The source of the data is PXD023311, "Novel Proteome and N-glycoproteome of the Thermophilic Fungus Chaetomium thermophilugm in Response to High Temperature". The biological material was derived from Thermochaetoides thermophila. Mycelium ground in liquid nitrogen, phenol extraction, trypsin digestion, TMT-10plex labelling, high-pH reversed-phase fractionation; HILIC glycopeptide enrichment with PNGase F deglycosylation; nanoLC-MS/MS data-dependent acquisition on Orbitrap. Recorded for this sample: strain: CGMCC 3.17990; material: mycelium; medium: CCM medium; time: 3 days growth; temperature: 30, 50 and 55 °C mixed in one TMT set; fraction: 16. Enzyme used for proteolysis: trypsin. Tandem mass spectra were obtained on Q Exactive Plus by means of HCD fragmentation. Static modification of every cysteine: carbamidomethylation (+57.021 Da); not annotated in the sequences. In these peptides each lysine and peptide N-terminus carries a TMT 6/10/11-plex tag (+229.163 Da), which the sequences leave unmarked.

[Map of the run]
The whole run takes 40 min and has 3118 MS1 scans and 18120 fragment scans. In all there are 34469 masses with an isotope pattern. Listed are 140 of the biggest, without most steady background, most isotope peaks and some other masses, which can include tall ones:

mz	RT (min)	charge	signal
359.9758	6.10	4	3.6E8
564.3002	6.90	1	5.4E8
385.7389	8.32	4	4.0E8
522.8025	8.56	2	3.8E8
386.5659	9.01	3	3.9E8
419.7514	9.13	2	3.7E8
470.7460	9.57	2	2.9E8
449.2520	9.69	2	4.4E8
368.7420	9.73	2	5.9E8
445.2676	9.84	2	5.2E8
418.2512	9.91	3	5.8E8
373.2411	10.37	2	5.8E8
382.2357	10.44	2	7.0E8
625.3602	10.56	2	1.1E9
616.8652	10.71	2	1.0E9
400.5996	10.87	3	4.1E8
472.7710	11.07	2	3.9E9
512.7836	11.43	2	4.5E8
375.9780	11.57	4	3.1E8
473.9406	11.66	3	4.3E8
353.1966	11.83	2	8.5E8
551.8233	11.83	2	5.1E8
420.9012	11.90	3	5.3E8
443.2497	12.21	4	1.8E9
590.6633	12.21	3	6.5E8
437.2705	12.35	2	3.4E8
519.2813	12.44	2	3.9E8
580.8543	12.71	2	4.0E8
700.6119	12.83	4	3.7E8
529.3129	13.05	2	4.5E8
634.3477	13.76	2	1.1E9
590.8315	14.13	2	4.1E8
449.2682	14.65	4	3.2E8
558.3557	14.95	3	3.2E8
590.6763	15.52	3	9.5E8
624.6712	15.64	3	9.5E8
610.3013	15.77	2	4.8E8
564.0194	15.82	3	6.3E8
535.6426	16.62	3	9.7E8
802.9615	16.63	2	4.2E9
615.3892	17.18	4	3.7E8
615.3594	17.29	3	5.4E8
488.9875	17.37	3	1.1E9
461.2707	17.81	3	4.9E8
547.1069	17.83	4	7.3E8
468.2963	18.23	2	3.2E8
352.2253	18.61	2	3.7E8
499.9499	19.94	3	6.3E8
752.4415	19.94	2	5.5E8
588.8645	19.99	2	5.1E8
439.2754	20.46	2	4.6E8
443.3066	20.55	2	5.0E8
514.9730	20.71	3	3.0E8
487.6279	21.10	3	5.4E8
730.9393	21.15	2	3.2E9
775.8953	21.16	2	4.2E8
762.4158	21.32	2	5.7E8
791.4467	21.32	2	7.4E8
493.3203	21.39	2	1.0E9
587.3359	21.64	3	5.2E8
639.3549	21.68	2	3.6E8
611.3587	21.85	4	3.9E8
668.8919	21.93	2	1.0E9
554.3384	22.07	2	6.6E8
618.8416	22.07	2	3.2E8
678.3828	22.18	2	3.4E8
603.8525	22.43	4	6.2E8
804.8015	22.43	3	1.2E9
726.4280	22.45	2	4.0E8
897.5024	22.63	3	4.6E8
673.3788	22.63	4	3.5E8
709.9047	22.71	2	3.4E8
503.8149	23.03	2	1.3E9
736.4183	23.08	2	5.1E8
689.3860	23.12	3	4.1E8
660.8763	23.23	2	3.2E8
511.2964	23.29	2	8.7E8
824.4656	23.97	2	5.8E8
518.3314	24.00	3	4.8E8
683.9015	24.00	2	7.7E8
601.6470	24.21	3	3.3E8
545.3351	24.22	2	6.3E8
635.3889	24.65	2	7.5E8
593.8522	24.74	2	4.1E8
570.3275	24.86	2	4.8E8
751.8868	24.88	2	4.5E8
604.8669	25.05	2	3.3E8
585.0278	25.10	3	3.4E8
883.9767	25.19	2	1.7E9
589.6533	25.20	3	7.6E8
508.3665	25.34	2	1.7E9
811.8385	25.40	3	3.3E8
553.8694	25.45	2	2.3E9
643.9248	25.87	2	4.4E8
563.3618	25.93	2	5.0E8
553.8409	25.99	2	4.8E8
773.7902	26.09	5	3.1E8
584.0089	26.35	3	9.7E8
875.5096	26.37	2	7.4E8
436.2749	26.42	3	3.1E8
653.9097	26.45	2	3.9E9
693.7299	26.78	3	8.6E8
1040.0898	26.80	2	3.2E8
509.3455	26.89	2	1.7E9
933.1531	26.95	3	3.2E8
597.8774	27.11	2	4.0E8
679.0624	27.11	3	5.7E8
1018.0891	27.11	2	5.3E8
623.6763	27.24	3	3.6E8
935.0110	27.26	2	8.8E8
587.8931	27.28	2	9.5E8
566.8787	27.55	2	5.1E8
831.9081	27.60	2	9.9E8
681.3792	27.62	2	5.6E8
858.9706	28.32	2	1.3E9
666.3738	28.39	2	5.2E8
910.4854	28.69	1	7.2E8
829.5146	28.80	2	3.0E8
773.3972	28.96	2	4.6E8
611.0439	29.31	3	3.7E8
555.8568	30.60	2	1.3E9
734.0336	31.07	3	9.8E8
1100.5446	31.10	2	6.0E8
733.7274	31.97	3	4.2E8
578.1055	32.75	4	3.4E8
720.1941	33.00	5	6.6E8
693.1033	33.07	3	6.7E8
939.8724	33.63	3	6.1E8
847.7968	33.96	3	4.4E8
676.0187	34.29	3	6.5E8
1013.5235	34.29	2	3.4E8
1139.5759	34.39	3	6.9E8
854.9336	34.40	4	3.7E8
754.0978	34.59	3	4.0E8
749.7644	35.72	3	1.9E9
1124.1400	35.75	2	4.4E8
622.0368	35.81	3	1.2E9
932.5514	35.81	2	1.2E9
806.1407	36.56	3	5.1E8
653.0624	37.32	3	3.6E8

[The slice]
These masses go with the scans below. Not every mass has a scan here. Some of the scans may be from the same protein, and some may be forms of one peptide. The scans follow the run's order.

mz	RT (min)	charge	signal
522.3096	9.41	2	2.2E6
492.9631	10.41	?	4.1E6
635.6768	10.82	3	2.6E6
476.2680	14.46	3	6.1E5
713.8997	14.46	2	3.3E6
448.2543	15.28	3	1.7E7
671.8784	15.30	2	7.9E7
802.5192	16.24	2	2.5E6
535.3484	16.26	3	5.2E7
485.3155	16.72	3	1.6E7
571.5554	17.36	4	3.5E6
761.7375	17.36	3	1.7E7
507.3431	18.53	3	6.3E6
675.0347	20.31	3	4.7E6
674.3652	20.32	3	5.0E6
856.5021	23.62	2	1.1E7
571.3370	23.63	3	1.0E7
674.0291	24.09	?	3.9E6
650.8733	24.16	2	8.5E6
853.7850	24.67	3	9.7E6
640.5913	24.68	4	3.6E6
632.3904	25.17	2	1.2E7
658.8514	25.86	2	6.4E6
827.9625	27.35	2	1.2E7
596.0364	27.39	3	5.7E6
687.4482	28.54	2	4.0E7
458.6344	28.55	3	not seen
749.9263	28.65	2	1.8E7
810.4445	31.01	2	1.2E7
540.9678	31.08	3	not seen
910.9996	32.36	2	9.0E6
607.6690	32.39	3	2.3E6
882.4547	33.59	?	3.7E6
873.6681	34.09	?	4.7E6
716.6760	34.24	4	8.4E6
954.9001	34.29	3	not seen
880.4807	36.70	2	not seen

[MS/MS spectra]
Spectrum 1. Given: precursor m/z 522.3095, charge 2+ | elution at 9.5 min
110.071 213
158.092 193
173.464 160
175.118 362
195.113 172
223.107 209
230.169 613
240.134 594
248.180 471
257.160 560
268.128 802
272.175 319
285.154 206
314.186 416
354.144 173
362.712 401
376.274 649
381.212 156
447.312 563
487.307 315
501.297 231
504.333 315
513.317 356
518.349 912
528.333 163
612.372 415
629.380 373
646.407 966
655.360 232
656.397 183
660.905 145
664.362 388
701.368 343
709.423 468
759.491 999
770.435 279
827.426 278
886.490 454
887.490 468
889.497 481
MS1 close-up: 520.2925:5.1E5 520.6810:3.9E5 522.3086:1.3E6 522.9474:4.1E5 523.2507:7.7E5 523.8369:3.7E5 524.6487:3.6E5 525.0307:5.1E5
Assignment: IGQQNVR
Confidence: fairly high, 90%
Runners-up: none in contention
Protein: N-acetyltransferase domain-containing protein (CTHT_0061500, G0SFB9, Chaetomium thermophilum)
Fragment assignments: 175.12 -> y1 +R | 701.37 -> y6 | 528.33 -> b3 +IGQ | 656.40 -> b4 +Q | 770.44 -> b5 +N | 158.09 -> y1-NH3 | 257.16 -> y2-NH3 | 230.17 -> cleaved tag

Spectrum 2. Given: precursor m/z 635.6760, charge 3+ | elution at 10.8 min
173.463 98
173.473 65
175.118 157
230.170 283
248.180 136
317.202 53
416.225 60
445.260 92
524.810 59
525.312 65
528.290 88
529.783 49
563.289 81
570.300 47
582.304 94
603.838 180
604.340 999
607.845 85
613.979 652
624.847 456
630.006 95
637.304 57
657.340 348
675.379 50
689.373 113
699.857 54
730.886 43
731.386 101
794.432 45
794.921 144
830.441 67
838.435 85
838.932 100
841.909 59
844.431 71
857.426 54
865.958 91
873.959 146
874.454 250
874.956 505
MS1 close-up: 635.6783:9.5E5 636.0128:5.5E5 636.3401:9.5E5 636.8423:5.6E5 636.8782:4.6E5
Assignment: SGAPDAEKYPNAAR
Confidence: high, 99%
Runners-up: none in contention
Protein: Elongation factor 1-beta (CTHT_0047780, G0SAU1, Chaetomium thermophilum)
Fragment assignments: 175.12 -> y1 +R | 528.29 -> y5 | 524.81 -> y7 2+ +KY | 624.85 -> y9 2+ +AE | 730.89 -> y11 2+ +PD | 317.20 -> b1 +S | 445.26 -> b3 +GA | 657.34 -> b5 +PD | 857.43 -> b7 +AE | 607.85 -> b8 2+ +K | 689.37 -> b9 2+ +Y | 794.92 -> b11 2+ +PN | 830.44 -> b12 2+ +A | 865.96 -> b13 2+ +A | 630.01 -> p-NH3 3+ | 230.17 -> cleaved tag | 525.31 -> y7 2+ 13C

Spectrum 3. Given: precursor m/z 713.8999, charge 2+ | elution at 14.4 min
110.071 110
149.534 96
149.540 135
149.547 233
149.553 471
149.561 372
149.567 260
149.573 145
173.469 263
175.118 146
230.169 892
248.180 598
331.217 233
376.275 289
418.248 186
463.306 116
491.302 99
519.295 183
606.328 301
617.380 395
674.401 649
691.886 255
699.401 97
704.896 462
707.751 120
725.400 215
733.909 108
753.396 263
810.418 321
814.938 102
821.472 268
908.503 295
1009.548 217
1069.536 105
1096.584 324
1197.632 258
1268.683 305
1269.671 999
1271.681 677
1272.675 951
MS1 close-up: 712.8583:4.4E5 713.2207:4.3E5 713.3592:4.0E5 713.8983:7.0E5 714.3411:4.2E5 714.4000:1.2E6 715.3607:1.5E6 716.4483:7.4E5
Assignment: TSTSFGPGSK
Confidence: high, 99%
Runners-up: none in contention
Protein: CID domain-containing protein (CTHT_0008420, G0S018, Chaetomium thermophilum)
Fragment assignments: 376.28 -> y1 +K | 463.31 -> y2 +S | 617.38 -> y4 +PG | 674.40 -> y5 +G | 821.47 -> y6 +F | 908.50 -> y7 +S | 1009.55 -> y8 +T | 1096.58 -> y9 +S | 331.22 -> b1 +T | 418.25 -> b2 +S | 519.30 -> b3 +T | 606.33 -> b4 +S | 753.40 -> b5 +F | 810.42 -> b6 +G | 491.30 -> a3 | 725.40 -> a5 | 704.90 -> p-H2O 2+ | 230.17 -> cleaved tag

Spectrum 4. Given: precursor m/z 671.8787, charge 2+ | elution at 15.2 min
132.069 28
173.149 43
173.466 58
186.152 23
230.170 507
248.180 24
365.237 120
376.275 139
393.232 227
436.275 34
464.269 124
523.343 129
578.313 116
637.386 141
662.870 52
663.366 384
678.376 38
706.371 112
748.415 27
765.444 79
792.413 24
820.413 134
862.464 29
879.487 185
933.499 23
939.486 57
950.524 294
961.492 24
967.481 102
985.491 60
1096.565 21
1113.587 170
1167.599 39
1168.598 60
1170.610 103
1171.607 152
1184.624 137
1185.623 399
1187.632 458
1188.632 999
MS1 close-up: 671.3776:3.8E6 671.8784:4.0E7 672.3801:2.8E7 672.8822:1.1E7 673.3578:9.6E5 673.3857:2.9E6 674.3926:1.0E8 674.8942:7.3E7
Assignment: YANQNFK
Confidence: high, 99%
Runners-up: none in contention
Protein: CoA-binding domain-containing protein (CTHT_0036710, G0S7L1, Chaetomium thermophilum)
Fragment assignments: 376.28 -> y1 +K | 523.34 -> y2 +F | 637.39 -> y3 +N | 765.44 -> y4 +Q | 879.49 -> y5 +N | 950.52 -> y6 +A | 393.23 -> b1 +Y | 464.27 -> b2 +A | 578.31 -> b3 +N | 706.37 -> b4 +Q | 820.41 -> b5 +N | 967.48 -> b6 +F | 748.42 -> y4-NH3 | 862.46 -> y5-NH3 | 933.50 -> y6-NH3 | 365.24 -> a1 | 436.28 -> a2 | 678.38 -> a4 | 939.49 -> a6 | 662.87 -> p-H2O 2+ | 663.37 -> p-NH3 2+ | 230.17 -> cleaved tag

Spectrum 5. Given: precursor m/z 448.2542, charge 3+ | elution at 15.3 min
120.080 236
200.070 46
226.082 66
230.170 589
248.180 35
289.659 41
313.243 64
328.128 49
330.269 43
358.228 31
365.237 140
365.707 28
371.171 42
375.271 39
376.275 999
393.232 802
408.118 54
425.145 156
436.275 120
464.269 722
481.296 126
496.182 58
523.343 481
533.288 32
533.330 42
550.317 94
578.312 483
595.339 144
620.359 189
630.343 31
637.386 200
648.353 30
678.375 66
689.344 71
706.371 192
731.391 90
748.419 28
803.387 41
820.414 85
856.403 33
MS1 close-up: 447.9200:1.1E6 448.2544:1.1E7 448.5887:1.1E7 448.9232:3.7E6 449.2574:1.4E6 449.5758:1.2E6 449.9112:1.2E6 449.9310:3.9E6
Same neutral mass as scan 4, at another charge and at about the same time. Shared peaks include scan 4's b1, b2, b3, b4, b5, y1, y2 and y3.
Assignment: YANQNFK
Confidence: high, 99%
Runners-up: none in contention
Protein: CoA-binding domain-containing protein (CTHT_0036710, G0S7L1, Chaetomium thermophilum)
Fragment assignments: 376.28 -> y1 +K | 523.34 -> y2 +F | 637.39 -> y3 +N | 393.23 -> b1 +Y | 464.27 -> b2 +A | 578.31 -> b3 +N | 706.37 -> b4 +Q | 820.41 -> b5 +N | 620.36 -> y3-NH3 | 748.42 -> y4-NH3 | 689.34 -> b4-NH3 | 803.39 -> b5-NH3 | 365.24 -> a1 | 436.28 -> a2 | 550.32 -> a3 | 678.38 -> a4 | 120.08 -> F immonium | 230.17 -> cleaved tag

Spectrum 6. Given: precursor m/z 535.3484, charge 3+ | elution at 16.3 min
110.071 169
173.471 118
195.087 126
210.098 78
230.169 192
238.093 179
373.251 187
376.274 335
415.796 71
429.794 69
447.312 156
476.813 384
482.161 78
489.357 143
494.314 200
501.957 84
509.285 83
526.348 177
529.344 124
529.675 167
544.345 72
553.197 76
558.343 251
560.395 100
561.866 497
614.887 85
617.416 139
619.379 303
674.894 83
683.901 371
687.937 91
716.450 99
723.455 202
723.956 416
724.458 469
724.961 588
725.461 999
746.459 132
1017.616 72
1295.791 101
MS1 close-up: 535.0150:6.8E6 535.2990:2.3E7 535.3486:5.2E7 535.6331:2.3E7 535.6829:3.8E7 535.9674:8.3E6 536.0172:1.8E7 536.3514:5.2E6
Assignment: KASLEQIK
Confidence: high, 99%
Runners-up: none in contention
Protein: Translation machinery-associated protein 20 (CTHT_0031220, G0S4J5, Chaetomium thermophilum)
Fragment assignments: 376.27 -> y1 +K | 489.36 -> y2 +I | 617.42 -> y3 +Q | 746.46 -> y4 +E | 1017.62 -> y7 +ASL | 373.25 -> b3 2+ +KAS | 429.79 -> b4 2+ +L | 494.31 -> b5 2+ +E | 558.34 -> b6 2+ +Q | 614.89 -> b7 2+ +I | 529.34 -> p-H2O 3+ | 529.68 -> p-NH3 3+ | 230.17 -> cleaved tag

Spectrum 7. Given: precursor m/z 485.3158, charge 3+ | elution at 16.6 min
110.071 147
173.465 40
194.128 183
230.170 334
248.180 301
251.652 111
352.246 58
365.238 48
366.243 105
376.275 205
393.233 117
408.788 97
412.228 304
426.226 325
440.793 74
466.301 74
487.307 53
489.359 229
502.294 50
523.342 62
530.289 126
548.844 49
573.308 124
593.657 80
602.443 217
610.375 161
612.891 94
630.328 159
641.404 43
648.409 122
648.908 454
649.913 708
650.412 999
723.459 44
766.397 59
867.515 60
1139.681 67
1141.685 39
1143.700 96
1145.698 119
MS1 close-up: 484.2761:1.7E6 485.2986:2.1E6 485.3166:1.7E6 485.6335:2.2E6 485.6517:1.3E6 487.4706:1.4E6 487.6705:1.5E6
Assignment: KGSISFK
Confidence: fairly high, 90%
Runners-up: none in contention
Protein: DJ-1/PfpI domain-containing protein (CTHT_0033250, G0S5K2, Chaetomium thermophilum)
Fragment assignments: 376.28 -> y1 +K | 523.34 -> y2 +F | 610.38 -> y3 +S | 723.46 -> y4 +I | 867.52 -> y6 +GS | 366.24 -> b3 2+ +KGS | 466.30 -> b5 2+ +IS | 230.17 -> cleaved tag

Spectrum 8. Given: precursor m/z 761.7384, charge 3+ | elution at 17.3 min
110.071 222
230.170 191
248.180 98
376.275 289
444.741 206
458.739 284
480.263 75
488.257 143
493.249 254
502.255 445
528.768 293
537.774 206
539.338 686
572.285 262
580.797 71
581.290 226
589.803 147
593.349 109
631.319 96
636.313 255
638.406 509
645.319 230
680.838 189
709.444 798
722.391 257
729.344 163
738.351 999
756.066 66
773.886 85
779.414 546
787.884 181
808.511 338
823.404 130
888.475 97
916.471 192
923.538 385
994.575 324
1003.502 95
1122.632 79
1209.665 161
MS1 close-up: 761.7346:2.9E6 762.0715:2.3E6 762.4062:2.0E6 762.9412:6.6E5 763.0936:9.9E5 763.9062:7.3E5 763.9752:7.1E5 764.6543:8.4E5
Assignment: SYIEGHSASQADVAVYK
Confidence: high, 99%
Runners-up: none in contention
Protein: Elongation factor 1-beta (CTHT_0047780, G0SAU1, Chaetomium thermophilum)
Fragment assignments: 376.28 -> y1 +K | 539.34 -> y2 +Y | 638.41 -> y3 +V | 709.44 -> y4 +A | 808.51 -> y5 +V | 923.54 -> y6 +D | 994.58 -> y7 +A | 1122.63 -> y8 +Q | 1209.67 -> y9 +S | 480.26 -> b2 +SY | 593.35 -> b3 +I | 722.39 -> b4 +E | 779.41 -> b5 +G | 916.47 -> b6 +H | 458.74 -> b6 2+ | 1003.50 -> b7 +S | 502.26 -> b7 2+ | 537.77 -> b8 2+ +A | 581.29 -> b9 2+ +S | 645.32 -> b10 2+ +Q | 680.84 -> b11 2+ +A | 738.35 -> b12 2+ +D | 787.88 -> b13 2+ +V | 823.40 -> b14 2+ +A | 493.25 -> b7-H2O 2+ | 528.77 -> b8-H2O 2+ | 572.29 -> b9-H2O 2+ | 636.31 -> b10-H2O 2+ | 729.34 -> b12-H2O 2+ | 888.48 -> a6 | 756.07 -> p-NH3 3+ | 110.07 -> H immonium | 230.17 -> cleaved tag

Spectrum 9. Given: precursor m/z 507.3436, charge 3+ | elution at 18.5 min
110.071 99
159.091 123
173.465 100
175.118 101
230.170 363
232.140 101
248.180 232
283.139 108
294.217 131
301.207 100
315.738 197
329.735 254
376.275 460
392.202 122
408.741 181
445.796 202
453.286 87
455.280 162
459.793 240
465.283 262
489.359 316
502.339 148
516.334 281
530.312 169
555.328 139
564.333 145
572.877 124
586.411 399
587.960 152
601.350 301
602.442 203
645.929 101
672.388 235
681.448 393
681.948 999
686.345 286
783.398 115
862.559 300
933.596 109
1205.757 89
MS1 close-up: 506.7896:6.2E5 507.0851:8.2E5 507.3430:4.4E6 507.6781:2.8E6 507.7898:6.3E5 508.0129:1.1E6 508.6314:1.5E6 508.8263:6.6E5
Assignment: KAPYLIK
Confidence: high, 99%
Runners-up: none in contention
Protein: Oxidoreductase-like protein (CTHT_0019130, G0S300, Chaetomium thermophilum)
Fragment assignments: 376.28 -> y1 +K | 489.36 -> y2 +I | 602.44 -> y3 +L | 862.56 -> y5 +PY | 933.60 -> y6 +A | 294.22 -> b1 2+ +K | 329.74 -> b2 2+ +A | 459.79 -> b4 2+ +PY | 516.33 -> b5 2+ +L | 572.88 -> b6 2+ +I | 230.17 -> cleaved tag

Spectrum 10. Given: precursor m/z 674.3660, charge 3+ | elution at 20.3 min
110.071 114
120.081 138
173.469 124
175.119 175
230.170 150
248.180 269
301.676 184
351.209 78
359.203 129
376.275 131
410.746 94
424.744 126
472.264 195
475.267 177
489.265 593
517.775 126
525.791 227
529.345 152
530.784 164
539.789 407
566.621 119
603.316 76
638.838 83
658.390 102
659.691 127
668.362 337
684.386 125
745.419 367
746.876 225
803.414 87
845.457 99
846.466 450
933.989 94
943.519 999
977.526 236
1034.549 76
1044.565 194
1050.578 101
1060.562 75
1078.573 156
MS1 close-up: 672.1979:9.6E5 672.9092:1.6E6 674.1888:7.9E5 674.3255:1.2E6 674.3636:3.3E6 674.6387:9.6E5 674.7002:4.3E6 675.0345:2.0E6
Assignment: RSEVFETPTSEILQR
Confidence: high, 99%
Runners-up: none in contention
Protein: Carboxymuconolactone decarboxylase-like domain-containing protein (CTHT_0068010, G0SGY5, Chaetomium thermophilum)
Fragment assignments: 175.12 -> y1 +R | 529.35 -> y4 +ILQ | 658.39 -> y5 +E | 745.42 -> y6 +S | 846.47 -> y7 +T | 943.52 -> y8 +P | 472.26 -> y8 2+ | 1044.57 -> y9 +T | 301.68 -> b3 2+ +RSE | 351.21 -> b4 2+ +V | 424.74 -> b5 2+ +F | 977.53 -> b6 +E | 489.27 -> b6 2+ | 1078.57 -> b7 +T | 539.79 -> b7 2+ | 638.84 -> b9 2+ +PT | 746.88 -> b11 2+ +SE | 803.41 -> b12 2+ +I | 684.39 -> b4-NH3 | 1060.56 -> b7-H2O | 530.78 -> b7-H2O 2+ | 1050.58 -> a7 | 668.36 -> p-H2O 3+ | 120.08 -> F immonium | 230.17 -> cleaved tag

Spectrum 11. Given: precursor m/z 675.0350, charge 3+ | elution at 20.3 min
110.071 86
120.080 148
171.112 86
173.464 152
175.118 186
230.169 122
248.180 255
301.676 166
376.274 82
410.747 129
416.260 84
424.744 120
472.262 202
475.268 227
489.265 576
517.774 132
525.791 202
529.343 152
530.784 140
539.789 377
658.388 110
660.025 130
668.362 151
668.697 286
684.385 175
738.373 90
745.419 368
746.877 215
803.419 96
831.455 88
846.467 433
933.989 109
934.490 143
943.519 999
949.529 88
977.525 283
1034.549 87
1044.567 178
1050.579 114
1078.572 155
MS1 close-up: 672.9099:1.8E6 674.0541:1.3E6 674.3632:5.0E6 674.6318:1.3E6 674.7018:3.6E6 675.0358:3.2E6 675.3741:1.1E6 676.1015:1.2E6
Assignment: RSEVFETPTSEILQR as its M+2 isotope
Confidence: high, 99%
Runners-up: none in contention
Protein: Carboxymuconolactone decarboxylase-like domain-containing protein (CTHT_0068010, G0SGY5, Chaetomium thermophilum)
Fragment assignments: 175.12 -> y1 +R | 416.26 -> y3 +LQ | 529.34 -> y4 +I | 658.39 -> y5 +E | 745.42 -> y6 +S | 846.47 -> y7 +T | 943.52 -> y8 +P | 472.26 -> y8 2+ | 1044.57 -> y9 +T | 301.68 -> b3 2+ +RSE | 424.74 -> b5 2+ +VF | 977.53 -> b6 +E | 489.27 -> b6 2+ | 1078.57 -> b7 +T | 539.79 -> b7 2+ | 746.88 -> b11 2+ | 803.42 -> b12 2+ +I | 684.39 -> b4-NH3 | 831.46 -> b5-NH3 | 530.78 -> b7-H2O 2+ | 949.53 -> a6 | 1050.58 -> a7 | 668.36 -> p-H2O 3+ | 668.70 -> p-NH3 3+ | 120.08 -> F immonium | 230.17 -> cleaved tag

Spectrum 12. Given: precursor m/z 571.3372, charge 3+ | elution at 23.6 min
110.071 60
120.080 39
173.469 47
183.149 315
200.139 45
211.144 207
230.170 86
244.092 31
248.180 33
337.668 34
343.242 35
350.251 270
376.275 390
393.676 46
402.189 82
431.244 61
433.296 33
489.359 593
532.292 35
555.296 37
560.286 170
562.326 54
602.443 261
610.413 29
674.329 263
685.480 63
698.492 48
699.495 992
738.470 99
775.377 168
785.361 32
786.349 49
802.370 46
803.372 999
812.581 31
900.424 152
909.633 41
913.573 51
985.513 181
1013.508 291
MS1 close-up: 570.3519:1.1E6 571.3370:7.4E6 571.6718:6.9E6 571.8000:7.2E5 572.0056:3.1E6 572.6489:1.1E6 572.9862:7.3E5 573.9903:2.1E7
Assignment: SNENEPLPLIK
Confidence: high, 99%
Runners-up: none in contention
Protein: DJ-1/PfpI domain-containing protein (CTHT_0033250, G0S5K2, Chaetomium thermophilum)
Fragment assignments: 376.28 -> y1 +K | 489.36 -> y2 +I | 602.44 -> y3 +L | 699.50 -> y4 +P | 350.25 -> y4 2+ | 812.58 -> y5 +L | 909.63 -> y6 +P | 431.24 -> b2 +SN | 560.29 -> b3 +E | 674.33 -> b4 +N | 803.37 -> b5 +E | 900.42 -> b6 +P | 1013.51 -> b7 +L | 785.36 -> b5-H2O | 786.35 -> b5-NH3 | 532.29 -> a3 | 775.38 -> a5 | 985.51 -> a7 | 183.15 -> internal-PL-CO | 211.14 -> internal-PL | 244.09 -> internal-NE | 230.17 -> cleaved tag

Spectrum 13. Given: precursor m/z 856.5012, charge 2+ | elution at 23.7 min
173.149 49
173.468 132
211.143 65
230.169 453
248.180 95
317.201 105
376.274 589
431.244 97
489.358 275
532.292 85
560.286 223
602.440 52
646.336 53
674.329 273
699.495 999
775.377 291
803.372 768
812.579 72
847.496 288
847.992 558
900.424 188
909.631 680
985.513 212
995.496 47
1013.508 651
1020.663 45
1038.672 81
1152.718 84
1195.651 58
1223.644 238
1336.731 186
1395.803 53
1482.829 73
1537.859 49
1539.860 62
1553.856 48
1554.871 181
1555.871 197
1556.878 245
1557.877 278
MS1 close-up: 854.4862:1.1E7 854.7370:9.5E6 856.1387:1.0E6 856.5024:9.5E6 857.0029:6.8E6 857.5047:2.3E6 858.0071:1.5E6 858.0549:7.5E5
Same neutral mass as scan 12, in a different charge state and at about the same time. The peaks in common include scan 12's b6, b7, y1, y2, y3, y4, y5 and y6.
Assignment: SNENEPLPLIK
Confidence: high, 99%
Runners-up: none in contention
Protein: DJ-1/PfpI domain-containing protein (CTHT_0033250, G0S5K2, Chaetomium thermophilum)
Fragment assignments: 376.27 -> y1 +K | 489.36 -> y2 +I | 602.44 -> y3 +L | 699.50 -> y4 +P | 812.58 -> y5 +L | 909.63 -> y6 +P | 1038.67 -> y7 +E | 1152.72 -> y8 +N | 1395.80 -> y10 +NE | 317.20 -> b1 +S | 431.24 -> b2 +N | 560.29 -> b3 +E | 674.33 -> b4 +N | 803.37 -> b5 +E | 900.42 -> b6 +P | 1013.51 -> b7 +L | 1223.64 -> b9 +PL | 1336.73 -> b10 +I | 1020.66 -> y7-H2O | 995.50 -> b7-H2O | 532.29 -> a3 | 646.34 -> a4 | 775.38 -> a5 | 985.51 -> a7 | 1195.65 -> a9 | 847.50 -> p-H2O 2+ | 847.99 -> p-NH3 2+ | 211.14 -> internal-PL | 230.17 -> cleaved tag

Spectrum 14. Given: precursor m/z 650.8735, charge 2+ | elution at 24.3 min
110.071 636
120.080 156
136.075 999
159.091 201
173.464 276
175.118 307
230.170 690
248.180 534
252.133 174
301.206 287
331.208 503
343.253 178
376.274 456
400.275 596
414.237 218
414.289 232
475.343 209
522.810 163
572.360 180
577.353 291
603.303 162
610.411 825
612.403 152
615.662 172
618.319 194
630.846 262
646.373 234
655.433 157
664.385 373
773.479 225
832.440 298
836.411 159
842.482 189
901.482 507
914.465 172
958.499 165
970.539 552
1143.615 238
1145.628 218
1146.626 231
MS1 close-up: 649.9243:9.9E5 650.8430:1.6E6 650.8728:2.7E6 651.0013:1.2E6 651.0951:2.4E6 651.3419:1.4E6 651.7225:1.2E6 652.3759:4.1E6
Assignment: LQALAEDVGR
Confidence: fairly high, 90%
Runners-up: none in contention
Protein: Conserved oligomeric Golgi complex subunit 3 (CTHT_0016260, G0S277, Chaetomium thermophilum)
Fragment assignments: 175.12 -> y1 +R | 331.21 -> y3 +VG | 958.50 -> y9 | 343.25 -> b1 +L | 655.43 -> b4 +QAL | 970.54 -> b7 +AED | 230.17 -> cleaved tag

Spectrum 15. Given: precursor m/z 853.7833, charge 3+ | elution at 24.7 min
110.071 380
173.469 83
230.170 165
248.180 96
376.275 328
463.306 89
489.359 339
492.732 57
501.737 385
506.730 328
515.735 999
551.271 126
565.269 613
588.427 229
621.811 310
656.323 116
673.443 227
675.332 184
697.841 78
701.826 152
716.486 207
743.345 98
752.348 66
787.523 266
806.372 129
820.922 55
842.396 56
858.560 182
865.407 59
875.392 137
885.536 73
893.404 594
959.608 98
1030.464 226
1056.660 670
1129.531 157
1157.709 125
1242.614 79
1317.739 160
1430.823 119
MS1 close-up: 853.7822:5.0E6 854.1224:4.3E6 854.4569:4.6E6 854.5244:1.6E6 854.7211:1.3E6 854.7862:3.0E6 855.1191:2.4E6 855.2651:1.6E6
Assignment: LGCDMSHVICTPTAAQVIK
Confidence: high, 99%
Runners-up: none in contention
Protein: ATP-dependent (S)-NAD(P)H-hydrate dehydratase (CTHT_0073020, G0SHQ7, Chaetomium thermophilum)
Fragment assignments: 376.28 -> y1 +K | 489.36 -> y2 +I | 588.43 -> y3 +V | 716.49 -> y4 +Q | 787.52 -> y5 +A | 858.56 -> y6 +A | 959.61 -> y7 +T | 1056.66 -> y8 +P | 1157.71 -> y9 +T | 1317.74 -> y10 +C | 1430.82 -> y11 +I | 675.33 -> b4 | 806.37 -> b5 +M | 893.40 -> b6 +S | 1030.46 -> b7 +H | 515.74 -> b7 2+ | 1129.53 -> b8 +V | 565.27 -> b8 2+ | 1242.61 -> b9 +I | 621.81 -> b9 2+ | 701.83 -> b10 2+ +C | 752.35 -> b11 2+ +T | 875.39 -> b6-H2O | 506.73 -> b7-H2O 2+ | 743.35 -> b11-H2O 2+ | 842.40 -> b13-H2O 2+ | 865.41 -> a6 | 110.07 -> H immonium | 230.17 -> cleaved tag

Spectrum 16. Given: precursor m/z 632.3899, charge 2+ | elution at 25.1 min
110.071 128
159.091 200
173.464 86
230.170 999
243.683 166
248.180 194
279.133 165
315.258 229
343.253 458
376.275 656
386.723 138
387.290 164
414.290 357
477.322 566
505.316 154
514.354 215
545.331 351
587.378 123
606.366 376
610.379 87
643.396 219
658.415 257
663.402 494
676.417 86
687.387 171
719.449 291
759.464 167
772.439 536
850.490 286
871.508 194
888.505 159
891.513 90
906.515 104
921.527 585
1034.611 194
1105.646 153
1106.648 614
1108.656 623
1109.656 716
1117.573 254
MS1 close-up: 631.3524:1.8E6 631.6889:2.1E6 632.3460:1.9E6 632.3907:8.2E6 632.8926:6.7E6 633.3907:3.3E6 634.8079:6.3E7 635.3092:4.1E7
Assignment: LAMLTEK
Confidence: high, 99%
Runners-up: none in contention
Protein: Aldehyde dehydrogenase (CTHT_0045070, G0S999, Chaetomium thermophilum)
Fragment assignments: 376.28 -> y1 +K | 505.32 -> y2 +E | 606.37 -> y3 +T | 719.45 -> y4 +L | 850.49 -> y5 +M | 921.53 -> y6 +A | 343.25 -> b1 +L | 414.29 -> b2 +A | 545.33 -> b3 +M | 658.42 -> b4 +L | 759.46 -> b5 +T | 888.51 -> b6 +E | 315.26 -> a1 | 230.17 -> cleaved tag

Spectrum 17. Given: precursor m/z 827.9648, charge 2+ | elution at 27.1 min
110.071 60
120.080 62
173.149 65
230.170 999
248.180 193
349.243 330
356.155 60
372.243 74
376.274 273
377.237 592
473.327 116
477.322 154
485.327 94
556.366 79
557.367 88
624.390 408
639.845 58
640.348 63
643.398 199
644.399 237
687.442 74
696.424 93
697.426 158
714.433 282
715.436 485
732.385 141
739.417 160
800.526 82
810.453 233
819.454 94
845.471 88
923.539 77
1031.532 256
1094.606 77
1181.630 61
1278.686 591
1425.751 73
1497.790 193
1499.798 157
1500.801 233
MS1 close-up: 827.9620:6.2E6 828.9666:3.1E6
Assignment: FPSGNIADFTK
Confidence: high, 99%
Runners-up: none in contention
Protein: Dolichyl-diphosphooligosaccharide--protein glycosyltransferase subunit 1 (CTHT_0057180, G0SCG8, Chaetomium thermophilum)
Fragment assignments: 376.27 -> y1 +K | 477.32 -> y2 +T | 624.39 -> y3 +F | 739.42 -> y4 +D | 810.45 -> y5 +A | 923.54 -> y6 +I | 1094.61 -> y8 +GN | 1181.63 -> y9 +S | 1278.69 -> y10 +P | 639.85 -> y10 2+ | 377.24 -> b1 +F | 732.39 -> b5 | 845.47 -> b6 +I | 1031.53 -> b8 +AD | 349.24 -> a1 | 819.45 -> p-NH3 2+ | 356.16 -> internal-PSGN | 120.08 -> F immonium | 230.17 -> cleaved tag | 640.35 -> y10 2+ 13C

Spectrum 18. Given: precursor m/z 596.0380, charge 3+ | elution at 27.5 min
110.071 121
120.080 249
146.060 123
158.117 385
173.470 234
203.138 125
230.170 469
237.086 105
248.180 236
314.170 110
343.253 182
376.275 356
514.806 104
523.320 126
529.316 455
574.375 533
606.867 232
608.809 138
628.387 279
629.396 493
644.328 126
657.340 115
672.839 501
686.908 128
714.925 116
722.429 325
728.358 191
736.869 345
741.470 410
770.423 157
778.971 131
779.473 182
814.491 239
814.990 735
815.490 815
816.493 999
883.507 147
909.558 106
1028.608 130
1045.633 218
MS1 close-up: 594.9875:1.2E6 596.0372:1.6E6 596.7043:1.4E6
Assignment: LADVLPAFRPTK
Confidence: high, 99%
Runners-up: none in contention
Protein: Uncharacterized protein (CTHT_0071080, G0SFJ7, Chaetomium thermophilum)
Fragment assignments: 376.28 -> y1 +K | 574.38 -> y3 +PT | 1045.63 -> y7 | 523.32 -> y7 2+ | 629.40 -> y9 2+ +VL | 686.91 -> y10 2+ +D | 722.43 -> y11 2+ +A | 343.25 -> b1 +L | 529.32 -> b3 +AD | 628.39 -> b4 +V | 741.47 -> b5 +L | 909.56 -> b7 +PA | 606.87 -> b9 2+ +FR | 1028.61 -> y7-NH3 | 514.81 -> y7-NH3 2+ | 120.08 -> F immonium | 230.17 -> cleaved tag

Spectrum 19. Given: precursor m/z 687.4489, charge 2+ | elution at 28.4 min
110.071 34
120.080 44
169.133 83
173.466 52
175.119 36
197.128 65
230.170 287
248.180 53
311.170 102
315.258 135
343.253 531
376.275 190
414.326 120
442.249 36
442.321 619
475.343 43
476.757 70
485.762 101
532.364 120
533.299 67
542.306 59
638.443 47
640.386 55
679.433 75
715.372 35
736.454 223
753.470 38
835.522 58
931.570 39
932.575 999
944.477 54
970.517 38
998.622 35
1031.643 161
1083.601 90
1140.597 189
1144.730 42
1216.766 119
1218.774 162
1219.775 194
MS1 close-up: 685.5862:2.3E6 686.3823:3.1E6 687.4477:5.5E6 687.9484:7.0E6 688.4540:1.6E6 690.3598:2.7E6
Assignment: LVPVGFGVK
Confidence: high, 99%
Runners-up: none in contention
Protein: Elongation factor 1-beta (CTHT_0047780, G0SAU1, Chaetomium thermophilum)
Fragment assignments: 376.28 -> y1 +K | 475.34 -> y2 +V | 532.36 -> y3 +G | 679.43 -> y4 +F | 736.45 -> y5 +G | 835.52 -> y6 +V | 932.58 -> y7 +P | 1031.64 -> y8 +V | 343.25 -> b1 +L | 442.32 -> b2 +V | 638.44 -> b4 +PV | 998.62 -> b8 | 315.26 -> a1 | 414.33 -> a2 | 169.13 -> internal-VP-CO | 197.13 -> internal-VP | 120.08 -> F immonium | 230.17 -> cleaved tag

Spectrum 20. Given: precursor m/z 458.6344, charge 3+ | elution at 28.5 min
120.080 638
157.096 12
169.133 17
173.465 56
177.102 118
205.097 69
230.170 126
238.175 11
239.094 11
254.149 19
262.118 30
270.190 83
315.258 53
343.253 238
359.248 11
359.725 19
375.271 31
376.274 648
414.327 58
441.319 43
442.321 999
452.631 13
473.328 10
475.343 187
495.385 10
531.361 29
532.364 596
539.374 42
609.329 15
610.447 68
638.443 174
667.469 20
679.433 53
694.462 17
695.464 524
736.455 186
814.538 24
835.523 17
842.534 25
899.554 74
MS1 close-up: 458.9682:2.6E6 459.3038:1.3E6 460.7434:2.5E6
Same neutral mass as scan 19, in a different charge state and at about the same time. Shared peaks include that scan's b2, b4, y1, y2, y3, y4, y5 and y6.
Assignment: LVPVGFGVK
Confidence: high, 99%
Runners-up: none in contention
Protein: Elongation factor 1-beta (CTHT_0047780, G0SAU1, Chaetomium thermophilum)
Fragment assignments: 376.27 -> y1 +K | 475.34 -> y2 +V | 238.18 -> y2 2+ | 532.36 -> y3 +G | 679.43 -> y4 +F | 736.46 -> y5 +G | 835.52 -> y6 +V | 343.25 -> b1 +L | 442.32 -> b2 +V | 539.37 -> b3 +P | 638.44 -> b4 +V | 695.46 -> b5 +G | 842.53 -> b6 +F | 899.55 -> b7 +G | 359.25 -> y1-NH3 | 315.26 -> a1 | 414.33 -> a2 | 610.45 -> a4 | 667.47 -> a5 | 814.54 -> a6 | 452.63 -> p-H2O 3+ | 157.10 -> internal-VG | 177.10 -> internal-GF-CO | 205.10 -> internal-GF | 254.15 -> internal-PVG | 262.12 -> internal-GFG | 120.08 -> F immonium | 230.17 -> cleaved tag

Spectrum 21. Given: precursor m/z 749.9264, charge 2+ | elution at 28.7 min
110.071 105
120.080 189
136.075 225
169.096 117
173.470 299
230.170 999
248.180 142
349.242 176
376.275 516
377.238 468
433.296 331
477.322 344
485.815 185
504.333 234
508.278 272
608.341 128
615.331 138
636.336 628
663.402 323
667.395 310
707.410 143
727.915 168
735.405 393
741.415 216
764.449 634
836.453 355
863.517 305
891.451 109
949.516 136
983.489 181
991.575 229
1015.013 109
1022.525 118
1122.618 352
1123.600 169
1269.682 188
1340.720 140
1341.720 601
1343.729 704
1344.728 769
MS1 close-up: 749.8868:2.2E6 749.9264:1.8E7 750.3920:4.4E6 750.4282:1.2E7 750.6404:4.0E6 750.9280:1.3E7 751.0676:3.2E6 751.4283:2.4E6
Assignment: FMQVTWTK
Confidence: high, 99%
Runners-up: none in contention
Protein: DJ-1/PfpI domain-containing protein (CTHT_0033250, G0S5K2, Chaetomium thermophilum)
Fragment assignments: 376.28 -> y1 +K | 477.32 -> y2 +T | 663.40 -> y3 +W | 764.45 -> y4 +T | 863.52 -> y5 +V | 991.58 -> y6 +Q | 1122.62 -> y7 +M | 377.24 -> b1 +F | 508.28 -> b2 +M | 636.34 -> b3 +Q | 735.41 -> b4 +V | 836.45 -> b5 +T | 1022.53 -> b6 +W | 349.24 -> a1 | 608.34 -> a3 | 707.41 -> a4 | 741.42 -> p-NH3 2+ | 120.08 -> F immonium | 230.17 -> cleaved tag

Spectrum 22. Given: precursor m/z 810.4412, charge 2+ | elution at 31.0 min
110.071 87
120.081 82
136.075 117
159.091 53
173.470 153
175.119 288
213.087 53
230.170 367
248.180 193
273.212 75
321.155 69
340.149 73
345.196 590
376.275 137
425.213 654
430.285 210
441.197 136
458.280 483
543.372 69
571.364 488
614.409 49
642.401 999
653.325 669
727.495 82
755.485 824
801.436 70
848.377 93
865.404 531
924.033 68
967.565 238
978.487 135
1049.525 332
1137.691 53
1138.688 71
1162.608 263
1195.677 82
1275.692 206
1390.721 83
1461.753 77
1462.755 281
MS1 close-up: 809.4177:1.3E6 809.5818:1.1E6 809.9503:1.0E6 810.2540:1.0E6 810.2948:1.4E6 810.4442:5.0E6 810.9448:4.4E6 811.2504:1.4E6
Assignment: DIIAIPDLDSYR
Confidence: high, 99%
Runners-up: none in contention
Protein: Glutamine synthetase (CTHT_0010780, G0S0P7, Chaetomium thermophilum)
Fragment assignments: 175.12 -> y1 +R | 425.21 -> y3 +SY | 653.33 -> y5 +LD | 865.40 -> y7 +PD | 978.49 -> y8 +I | 1049.53 -> y9 +A | 1162.61 -> y10 +I | 1275.69 -> y11 +I | 345.20 -> b1 +D | 458.28 -> b2 +I | 571.36 -> b3 +I | 642.40 -> b4 +A | 755.49 -> b5 +I | 967.57 -> b7 +PD | 1195.68 -> b9 +LD | 321.16 -> y2-NH3 | 848.38 -> y7-NH3 | 430.29 -> a2 | 543.37 -> a3 | 614.41 -> a4 | 727.50 -> a5 | 801.44 -> p-H2O 2+ | 213.09 -> internal-PD | 441.20 -> internal-PDLD | 136.08 -> Y immonium | 230.17 -> cleaved tag

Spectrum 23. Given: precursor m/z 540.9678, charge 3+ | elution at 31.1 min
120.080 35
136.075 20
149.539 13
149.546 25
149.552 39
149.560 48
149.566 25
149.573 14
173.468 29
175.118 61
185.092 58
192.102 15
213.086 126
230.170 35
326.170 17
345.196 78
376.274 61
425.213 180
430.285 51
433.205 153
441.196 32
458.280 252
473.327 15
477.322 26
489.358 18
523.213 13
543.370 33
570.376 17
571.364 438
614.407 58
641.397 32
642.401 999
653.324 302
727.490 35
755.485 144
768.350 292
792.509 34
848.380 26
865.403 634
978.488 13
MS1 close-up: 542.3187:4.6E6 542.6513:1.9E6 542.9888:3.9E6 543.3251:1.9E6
Assignment: DIIAIPDLDSYR as its M+1 isotope
Confidence: high, 99%
Runners-up: none in contention
Protein: Glutamine synthetase (CTHT_0010780, G0S0P7, Chaetomium thermophilum)
Fragment assignments: 175.12 -> y1 +R | 425.21 -> y3 +SY | 653.32 -> y5 +LD | 768.35 -> y6 +D | 865.40 -> y7 +P | 433.21 -> y7 2+ | 978.49 -> y8 +I | 345.20 -> b1 +D | 458.28 -> b2 +I | 571.36 -> b3 +I | 642.40 -> b4 +A | 755.49 -> b5 +I | 523.21 -> y4-NH3 | 848.38 -> y7-NH3 | 430.29 -> a2 | 543.37 -> a3 | 614.41 -> a4 | 727.49 -> a5 | 185.09 -> internal-PD-CO | 213.09 -> internal-PD | 326.17 -> internal-IPD | 441.20 -> internal-PDLD | 136.08 -> Y immonium | 230.17 -> cleaved tag

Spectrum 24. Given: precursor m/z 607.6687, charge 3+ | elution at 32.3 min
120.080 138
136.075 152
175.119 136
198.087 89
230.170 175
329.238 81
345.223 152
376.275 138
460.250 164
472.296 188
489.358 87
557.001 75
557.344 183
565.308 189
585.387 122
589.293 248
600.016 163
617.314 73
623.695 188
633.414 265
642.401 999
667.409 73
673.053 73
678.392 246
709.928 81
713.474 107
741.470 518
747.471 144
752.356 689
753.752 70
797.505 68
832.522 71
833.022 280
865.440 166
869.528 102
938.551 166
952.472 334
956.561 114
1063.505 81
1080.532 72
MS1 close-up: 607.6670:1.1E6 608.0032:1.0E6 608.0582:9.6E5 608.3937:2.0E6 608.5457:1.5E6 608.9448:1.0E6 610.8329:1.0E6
Assignment: LEIGVQSLYEDVAR
Confidence: high, 99%
Runners-up: none in contention
Protein: Elongator complex protein 3 (CTHT_0068790, G0SH57, Chaetomium thermophilum)
Fragment assignments: 175.12 -> y1 +R | 345.22 -> y3 +VA | 460.25 -> y4 +D | 589.29 -> y5 +E | 752.36 -> y6 +Y | 865.44 -> y7 +L | 952.47 -> y8 +S | 1080.53 -> y9 +Q | 472.30 -> b2 +LE | 642.40 -> b4 +IG | 741.47 -> b5 +V | 869.53 -> b6 +Q | 956.56 -> b7 +S | 1063.51 -> y9-NH3 | 938.55 -> b7-H2O | 713.47 -> a5 | 136.08 -> Y immonium | 230.17 -> cleaved tag

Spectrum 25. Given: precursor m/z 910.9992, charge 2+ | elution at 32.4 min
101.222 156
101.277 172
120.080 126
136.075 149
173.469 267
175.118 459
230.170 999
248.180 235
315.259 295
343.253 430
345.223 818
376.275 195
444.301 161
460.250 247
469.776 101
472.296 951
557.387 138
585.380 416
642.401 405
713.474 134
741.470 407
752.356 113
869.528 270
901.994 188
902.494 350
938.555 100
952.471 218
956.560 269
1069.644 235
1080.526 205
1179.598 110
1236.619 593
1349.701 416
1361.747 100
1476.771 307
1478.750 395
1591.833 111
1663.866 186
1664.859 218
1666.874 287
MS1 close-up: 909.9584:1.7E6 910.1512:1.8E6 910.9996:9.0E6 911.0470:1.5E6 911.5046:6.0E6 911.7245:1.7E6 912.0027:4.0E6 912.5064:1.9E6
The same neutral mass as scan 24, at another charge and at about the same time. The peaks in common include that scan's b6, b7, y1, y3, y4, y6, y8 and y9.
Assignment: LEIGVQSLYEDVAR
Confidence: high, 99%
Runners-up: none in contention
Protein: Elongator complex protein 3 (CTHT_0068790, G0SH57, Chaetomium thermophilum)
Fragment assignments: 175.12 -> y1 +R | 345.22 -> y3 +VA | 460.25 -> y4 +D | 752.36 -> y6 +YE | 952.47 -> y8 +SL | 1080.53 -> y9 +Q | 1179.60 -> y10 +V | 1236.62 -> y11 +G | 1349.70 -> y12 +I | 1478.75 -> y13 +E | 343.25 -> b1 +L | 472.30 -> b2 +E | 585.38 -> b3 +I | 642.40 -> b4 +G | 741.47 -> b5 +V | 869.53 -> b6 +Q | 956.56 -> b7 +S | 1069.64 -> b8 +L | 1361.75 -> b10 +YE | 1476.77 -> b11 +D | 938.56 -> b7-H2O | 315.26 -> a1 | 444.30 -> a2 | 557.39 -> a3 | 713.47 -> a5 | 901.99 -> p-H2O 2+ | 902.49 -> p-NH3 2+ | 136.08 -> Y immonium | 230.17 -> cleaved tag

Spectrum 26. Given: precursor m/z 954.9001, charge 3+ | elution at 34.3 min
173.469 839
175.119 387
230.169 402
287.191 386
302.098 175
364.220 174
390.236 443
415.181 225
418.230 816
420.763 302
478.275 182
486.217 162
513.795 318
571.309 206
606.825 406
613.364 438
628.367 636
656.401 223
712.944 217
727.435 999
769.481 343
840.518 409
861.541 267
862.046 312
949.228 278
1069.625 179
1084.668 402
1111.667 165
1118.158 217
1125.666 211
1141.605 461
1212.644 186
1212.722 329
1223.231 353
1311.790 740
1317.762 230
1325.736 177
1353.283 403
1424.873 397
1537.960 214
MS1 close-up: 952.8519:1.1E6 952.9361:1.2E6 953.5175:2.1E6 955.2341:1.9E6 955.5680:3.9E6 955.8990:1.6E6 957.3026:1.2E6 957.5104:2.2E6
Assignment: GMPIVLDADALLIVQNKPELVR
Confidence: high, 99%
Runners-up: none in contention
Protein: ATP-dependent (S)-NAD(P)H-hydrate dehydratase (CTHT_0073020, G0SHQ7, Chaetomium thermophilum)
Fragment assignments: 175.12 -> y1 +R | 613.36 -> y5 | 1084.67 -> y7 +NK | 1212.72 -> y8 +Q | 1311.79 -> y9 +V | 656.40 -> y9 2+ | 1424.87 -> y10 +I | 712.94 -> y10 2+ | 1537.96 -> y11 +L | 769.48 -> y11 2+ | 861.54 -> y13 2+ +AL | 1118.16 -> y18 2+ | 1223.23 -> y20 2+ +PI | 287.19 -> b1 +G | 418.23 -> b2 +M | 628.37 -> b4 +PI | 727.44 -> b5 +V | 840.52 -> b6 +L | 1141.61 -> b9 +DAD | 1212.64 -> b10 +A | 1325.74 -> b11 +L | 1125.67 -> b17 2+ | 390.24 -> a2 | 949.23 -> p-NH3 3+ | 302.10 -> internal-DAD | 415.18 -> internal-LDAD | 230.17 -> cleaved tag | 862.05 -> y13 2+ 13C

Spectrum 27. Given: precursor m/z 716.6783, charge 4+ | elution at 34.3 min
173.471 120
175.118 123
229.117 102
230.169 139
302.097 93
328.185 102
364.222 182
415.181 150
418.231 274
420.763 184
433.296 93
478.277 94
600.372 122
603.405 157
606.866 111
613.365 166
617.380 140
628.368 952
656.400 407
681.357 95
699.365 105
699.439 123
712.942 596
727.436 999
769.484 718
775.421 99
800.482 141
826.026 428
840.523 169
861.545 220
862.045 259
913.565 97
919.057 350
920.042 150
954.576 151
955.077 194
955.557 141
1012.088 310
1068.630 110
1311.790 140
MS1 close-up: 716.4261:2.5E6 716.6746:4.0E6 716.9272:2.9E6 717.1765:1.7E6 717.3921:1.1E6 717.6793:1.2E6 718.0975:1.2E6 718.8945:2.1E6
Assignment: GMPIVLDADALLIVQNKPELVR as its M+1 isotope
Confidence: high, 99%
Runners-up: none in contention
Protein: ATP-dependent (S)-NAD(P)H-hydrate dehydratase (CTHT_0073020, G0SHQ7, Chaetomium thermophilum)
Fragment assignments: 175.12 -> y1 +R | 613.37 -> y5 | 606.87 -> y8 2+ +QNK | 1311.79 -> y9 +V | 656.40 -> y9 2+ | 712.94 -> y10 2+ +I | 769.48 -> y11 2+ +L | 826.03 -> y12 2+ +L | 861.55 -> y13 2+ +A | 919.06 -> y14 2+ +D | 954.58 -> y15 2+ +A | 1012.09 -> y16 2+ +D | 1068.63 -> y17 2+ +L | 418.23 -> b2 +GM | 628.37 -> b4 +PI | 727.44 -> b5 +V | 840.52 -> b6 +L | 600.37 -> a4 | 699.44 -> a5 | 229.12 -> internal-LD | 302.10 -> internal-DAD | 328.19 -> internal-VLD | 415.18 -> internal-LDAD | 230.17 -> cleaved tag | 862.05 -> y13 2+ 13C | 955.08 -> y15 2+ 13C

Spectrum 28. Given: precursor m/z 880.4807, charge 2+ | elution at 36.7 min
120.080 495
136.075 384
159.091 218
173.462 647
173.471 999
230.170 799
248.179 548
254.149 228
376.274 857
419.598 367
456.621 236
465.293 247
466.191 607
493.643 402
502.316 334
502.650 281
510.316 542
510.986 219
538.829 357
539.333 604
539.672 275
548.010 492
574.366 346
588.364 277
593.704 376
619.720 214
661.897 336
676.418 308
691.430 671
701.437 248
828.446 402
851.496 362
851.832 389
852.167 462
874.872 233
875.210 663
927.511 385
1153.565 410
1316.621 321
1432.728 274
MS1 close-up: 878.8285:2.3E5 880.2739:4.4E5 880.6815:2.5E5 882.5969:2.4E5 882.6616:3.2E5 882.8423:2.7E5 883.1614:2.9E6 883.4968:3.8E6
Assignment: none found

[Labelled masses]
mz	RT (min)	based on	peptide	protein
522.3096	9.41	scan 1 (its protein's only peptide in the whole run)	IGQQNVR	N-acetyltransferase domain-containing protein (G0SFB9) (rests on one peptide)
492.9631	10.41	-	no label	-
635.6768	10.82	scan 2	SGAPDAEKYPNAAR	Elongation factor 1-beta (G0SAU1)
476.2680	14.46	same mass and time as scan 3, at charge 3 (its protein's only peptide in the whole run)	TSTSFGPGSK	CID domain-containing protein (G0S018) (rests on one peptide)
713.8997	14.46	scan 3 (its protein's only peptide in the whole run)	TSTSFGPGSK	CID domain-containing protein (G0S018) (rests on one peptide)
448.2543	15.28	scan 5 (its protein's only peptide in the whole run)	YANQNFK	CoA-binding domain-containing protein (G0S7L1) (rests on one peptide)
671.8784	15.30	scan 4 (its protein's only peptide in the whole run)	YANQNFK	CoA-binding domain-containing protein (G0S7L1) (rests on one peptide)
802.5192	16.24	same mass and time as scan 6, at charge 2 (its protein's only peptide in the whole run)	KASLEQIK	Translation machinery-associated protein 20 (G0S4J5) (rests on one peptide)
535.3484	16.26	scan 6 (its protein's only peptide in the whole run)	KASLEQIK	Translation machinery-associated protein 20 (G0S4J5) (rests on one peptide)
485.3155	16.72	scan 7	KGSISFK	DJ-1/PfpI domain-containing protein (G0S5K2)
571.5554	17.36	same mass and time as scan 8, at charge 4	SYIEGHSASQADVAVYK	Elongation factor 1-beta (G0SAU1)
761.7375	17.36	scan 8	SYIEGHSASQADVAVYK	Elongation factor 1-beta (G0SAU1)
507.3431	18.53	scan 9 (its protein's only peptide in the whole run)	KAPYLIK	Oxidoreductase-like protein (G0S300) (rests on one peptide)
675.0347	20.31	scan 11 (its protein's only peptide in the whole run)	RSEVFETPTSEILQR as its M+2 isotope	Carboxymuconolactone decarboxylase-like domain-containing protein (G0SGY5) (rests on one peptide)
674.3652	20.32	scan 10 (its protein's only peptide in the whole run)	RSEVFETPTSEILQR	Carboxymuconolactone decarboxylase-like domain-containing protein (G0SGY5) (rests on one peptide)
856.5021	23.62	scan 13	SNENEPLPLIK	DJ-1/PfpI domain-containing protein (G0S5K2)
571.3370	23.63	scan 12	SNENEPLPLIK	DJ-1/PfpI domain-containing protein (G0S5K2)
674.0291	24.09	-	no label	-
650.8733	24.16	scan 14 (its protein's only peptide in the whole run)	LQALAEDVGR	Conserved oligomeric Golgi complex subunit 3 (G0S277) (rests on one peptide)
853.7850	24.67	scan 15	LGCDMSHVICTPTAAQVIK	ATP-dependent (S)-NAD(P)H-hydrate dehydratase (G0SHQ7)
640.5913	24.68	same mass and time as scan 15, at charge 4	LGCDMSHVICTPTAAQVIK	ATP-dependent (S)-NAD(P)H-hydrate dehydratase (G0SHQ7)
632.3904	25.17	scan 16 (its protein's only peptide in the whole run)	LAMLTEK	Aldehyde dehydrogenase (G0S999) (rests on one peptide)
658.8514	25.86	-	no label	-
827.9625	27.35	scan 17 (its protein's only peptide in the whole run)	FPSGNIADFTK	Dolichyl-diphosphooligosaccharide--protein glycosyltransferase subunit 1 (G0SCG8) (rests on one peptide)
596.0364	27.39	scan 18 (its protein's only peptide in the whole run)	LADVLPAFRPTK	Uncharacterized protein (G0SFJ7) (rests on one peptide)
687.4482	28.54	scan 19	LVPVGFGVK	Elongation factor 1-beta (G0SAU1)
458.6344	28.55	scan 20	LVPVGFGVK	Elongation factor 1-beta (G0SAU1)
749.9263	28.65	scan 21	FMQVTWTK	DJ-1/PfpI domain-containing protein (G0S5K2)
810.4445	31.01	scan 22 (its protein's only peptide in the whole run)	DIIAIPDLDSYR	Glutamine synthetase (G0S0P7) (rests on one peptide)
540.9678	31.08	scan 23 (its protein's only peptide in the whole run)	DIIAIPDLDSYR as its M+1 isotope	Glutamine synthetase (G0S0P7) (rests on one peptide)
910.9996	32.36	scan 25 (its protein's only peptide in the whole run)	LEIGVQSLYEDVAR	Elongator complex protein 3 (G0SH57) (rests on one peptide)
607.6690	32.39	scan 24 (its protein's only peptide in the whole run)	LEIGVQSLYEDVAR	Elongator complex protein 3 (G0SH57) (rests on one peptide)
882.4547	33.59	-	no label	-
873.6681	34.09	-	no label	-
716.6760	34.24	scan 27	GMPIVLDADALLIVQNKPELVR as its M+1 isotope	ATP-dependent (S)-NAD(P)H-hydrate dehydratase (G0SHQ7)
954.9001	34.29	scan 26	GMPIVLDADALLIVQNKPELVR	ATP-dependent (S)-NAD(P)H-hydrate dehydratase (G0SHQ7)
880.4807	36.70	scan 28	no label	-

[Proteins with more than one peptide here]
- Scans 2, 8, 19 and 20: 3 peptides of Elongation factor 1-beta (CTHT_0047780, G0SAU1, Chaetomium thermophilum). These scans cover residues 23-39, 42-55 and 178-186 of its 226 residues.
- Scans 7, 12, 13 and 21: 3 peptides of DJ-1/PfpI domain-containing protein (CTHT_0033250, G0S5K2, Chaetomium thermophilum). These scans cover residues 101-111, 214-220 and 273-280 of its 289 residues.
- Scans 15, 26 and 27: 2 peptides of ATP-dependent (S)-NAD(P)H-hydrate dehydratase (CTHT_0073020, G0SHQ7, Chaetomium thermophilum). These scans cover residues 54-72 and 147-168 of its 287 residues.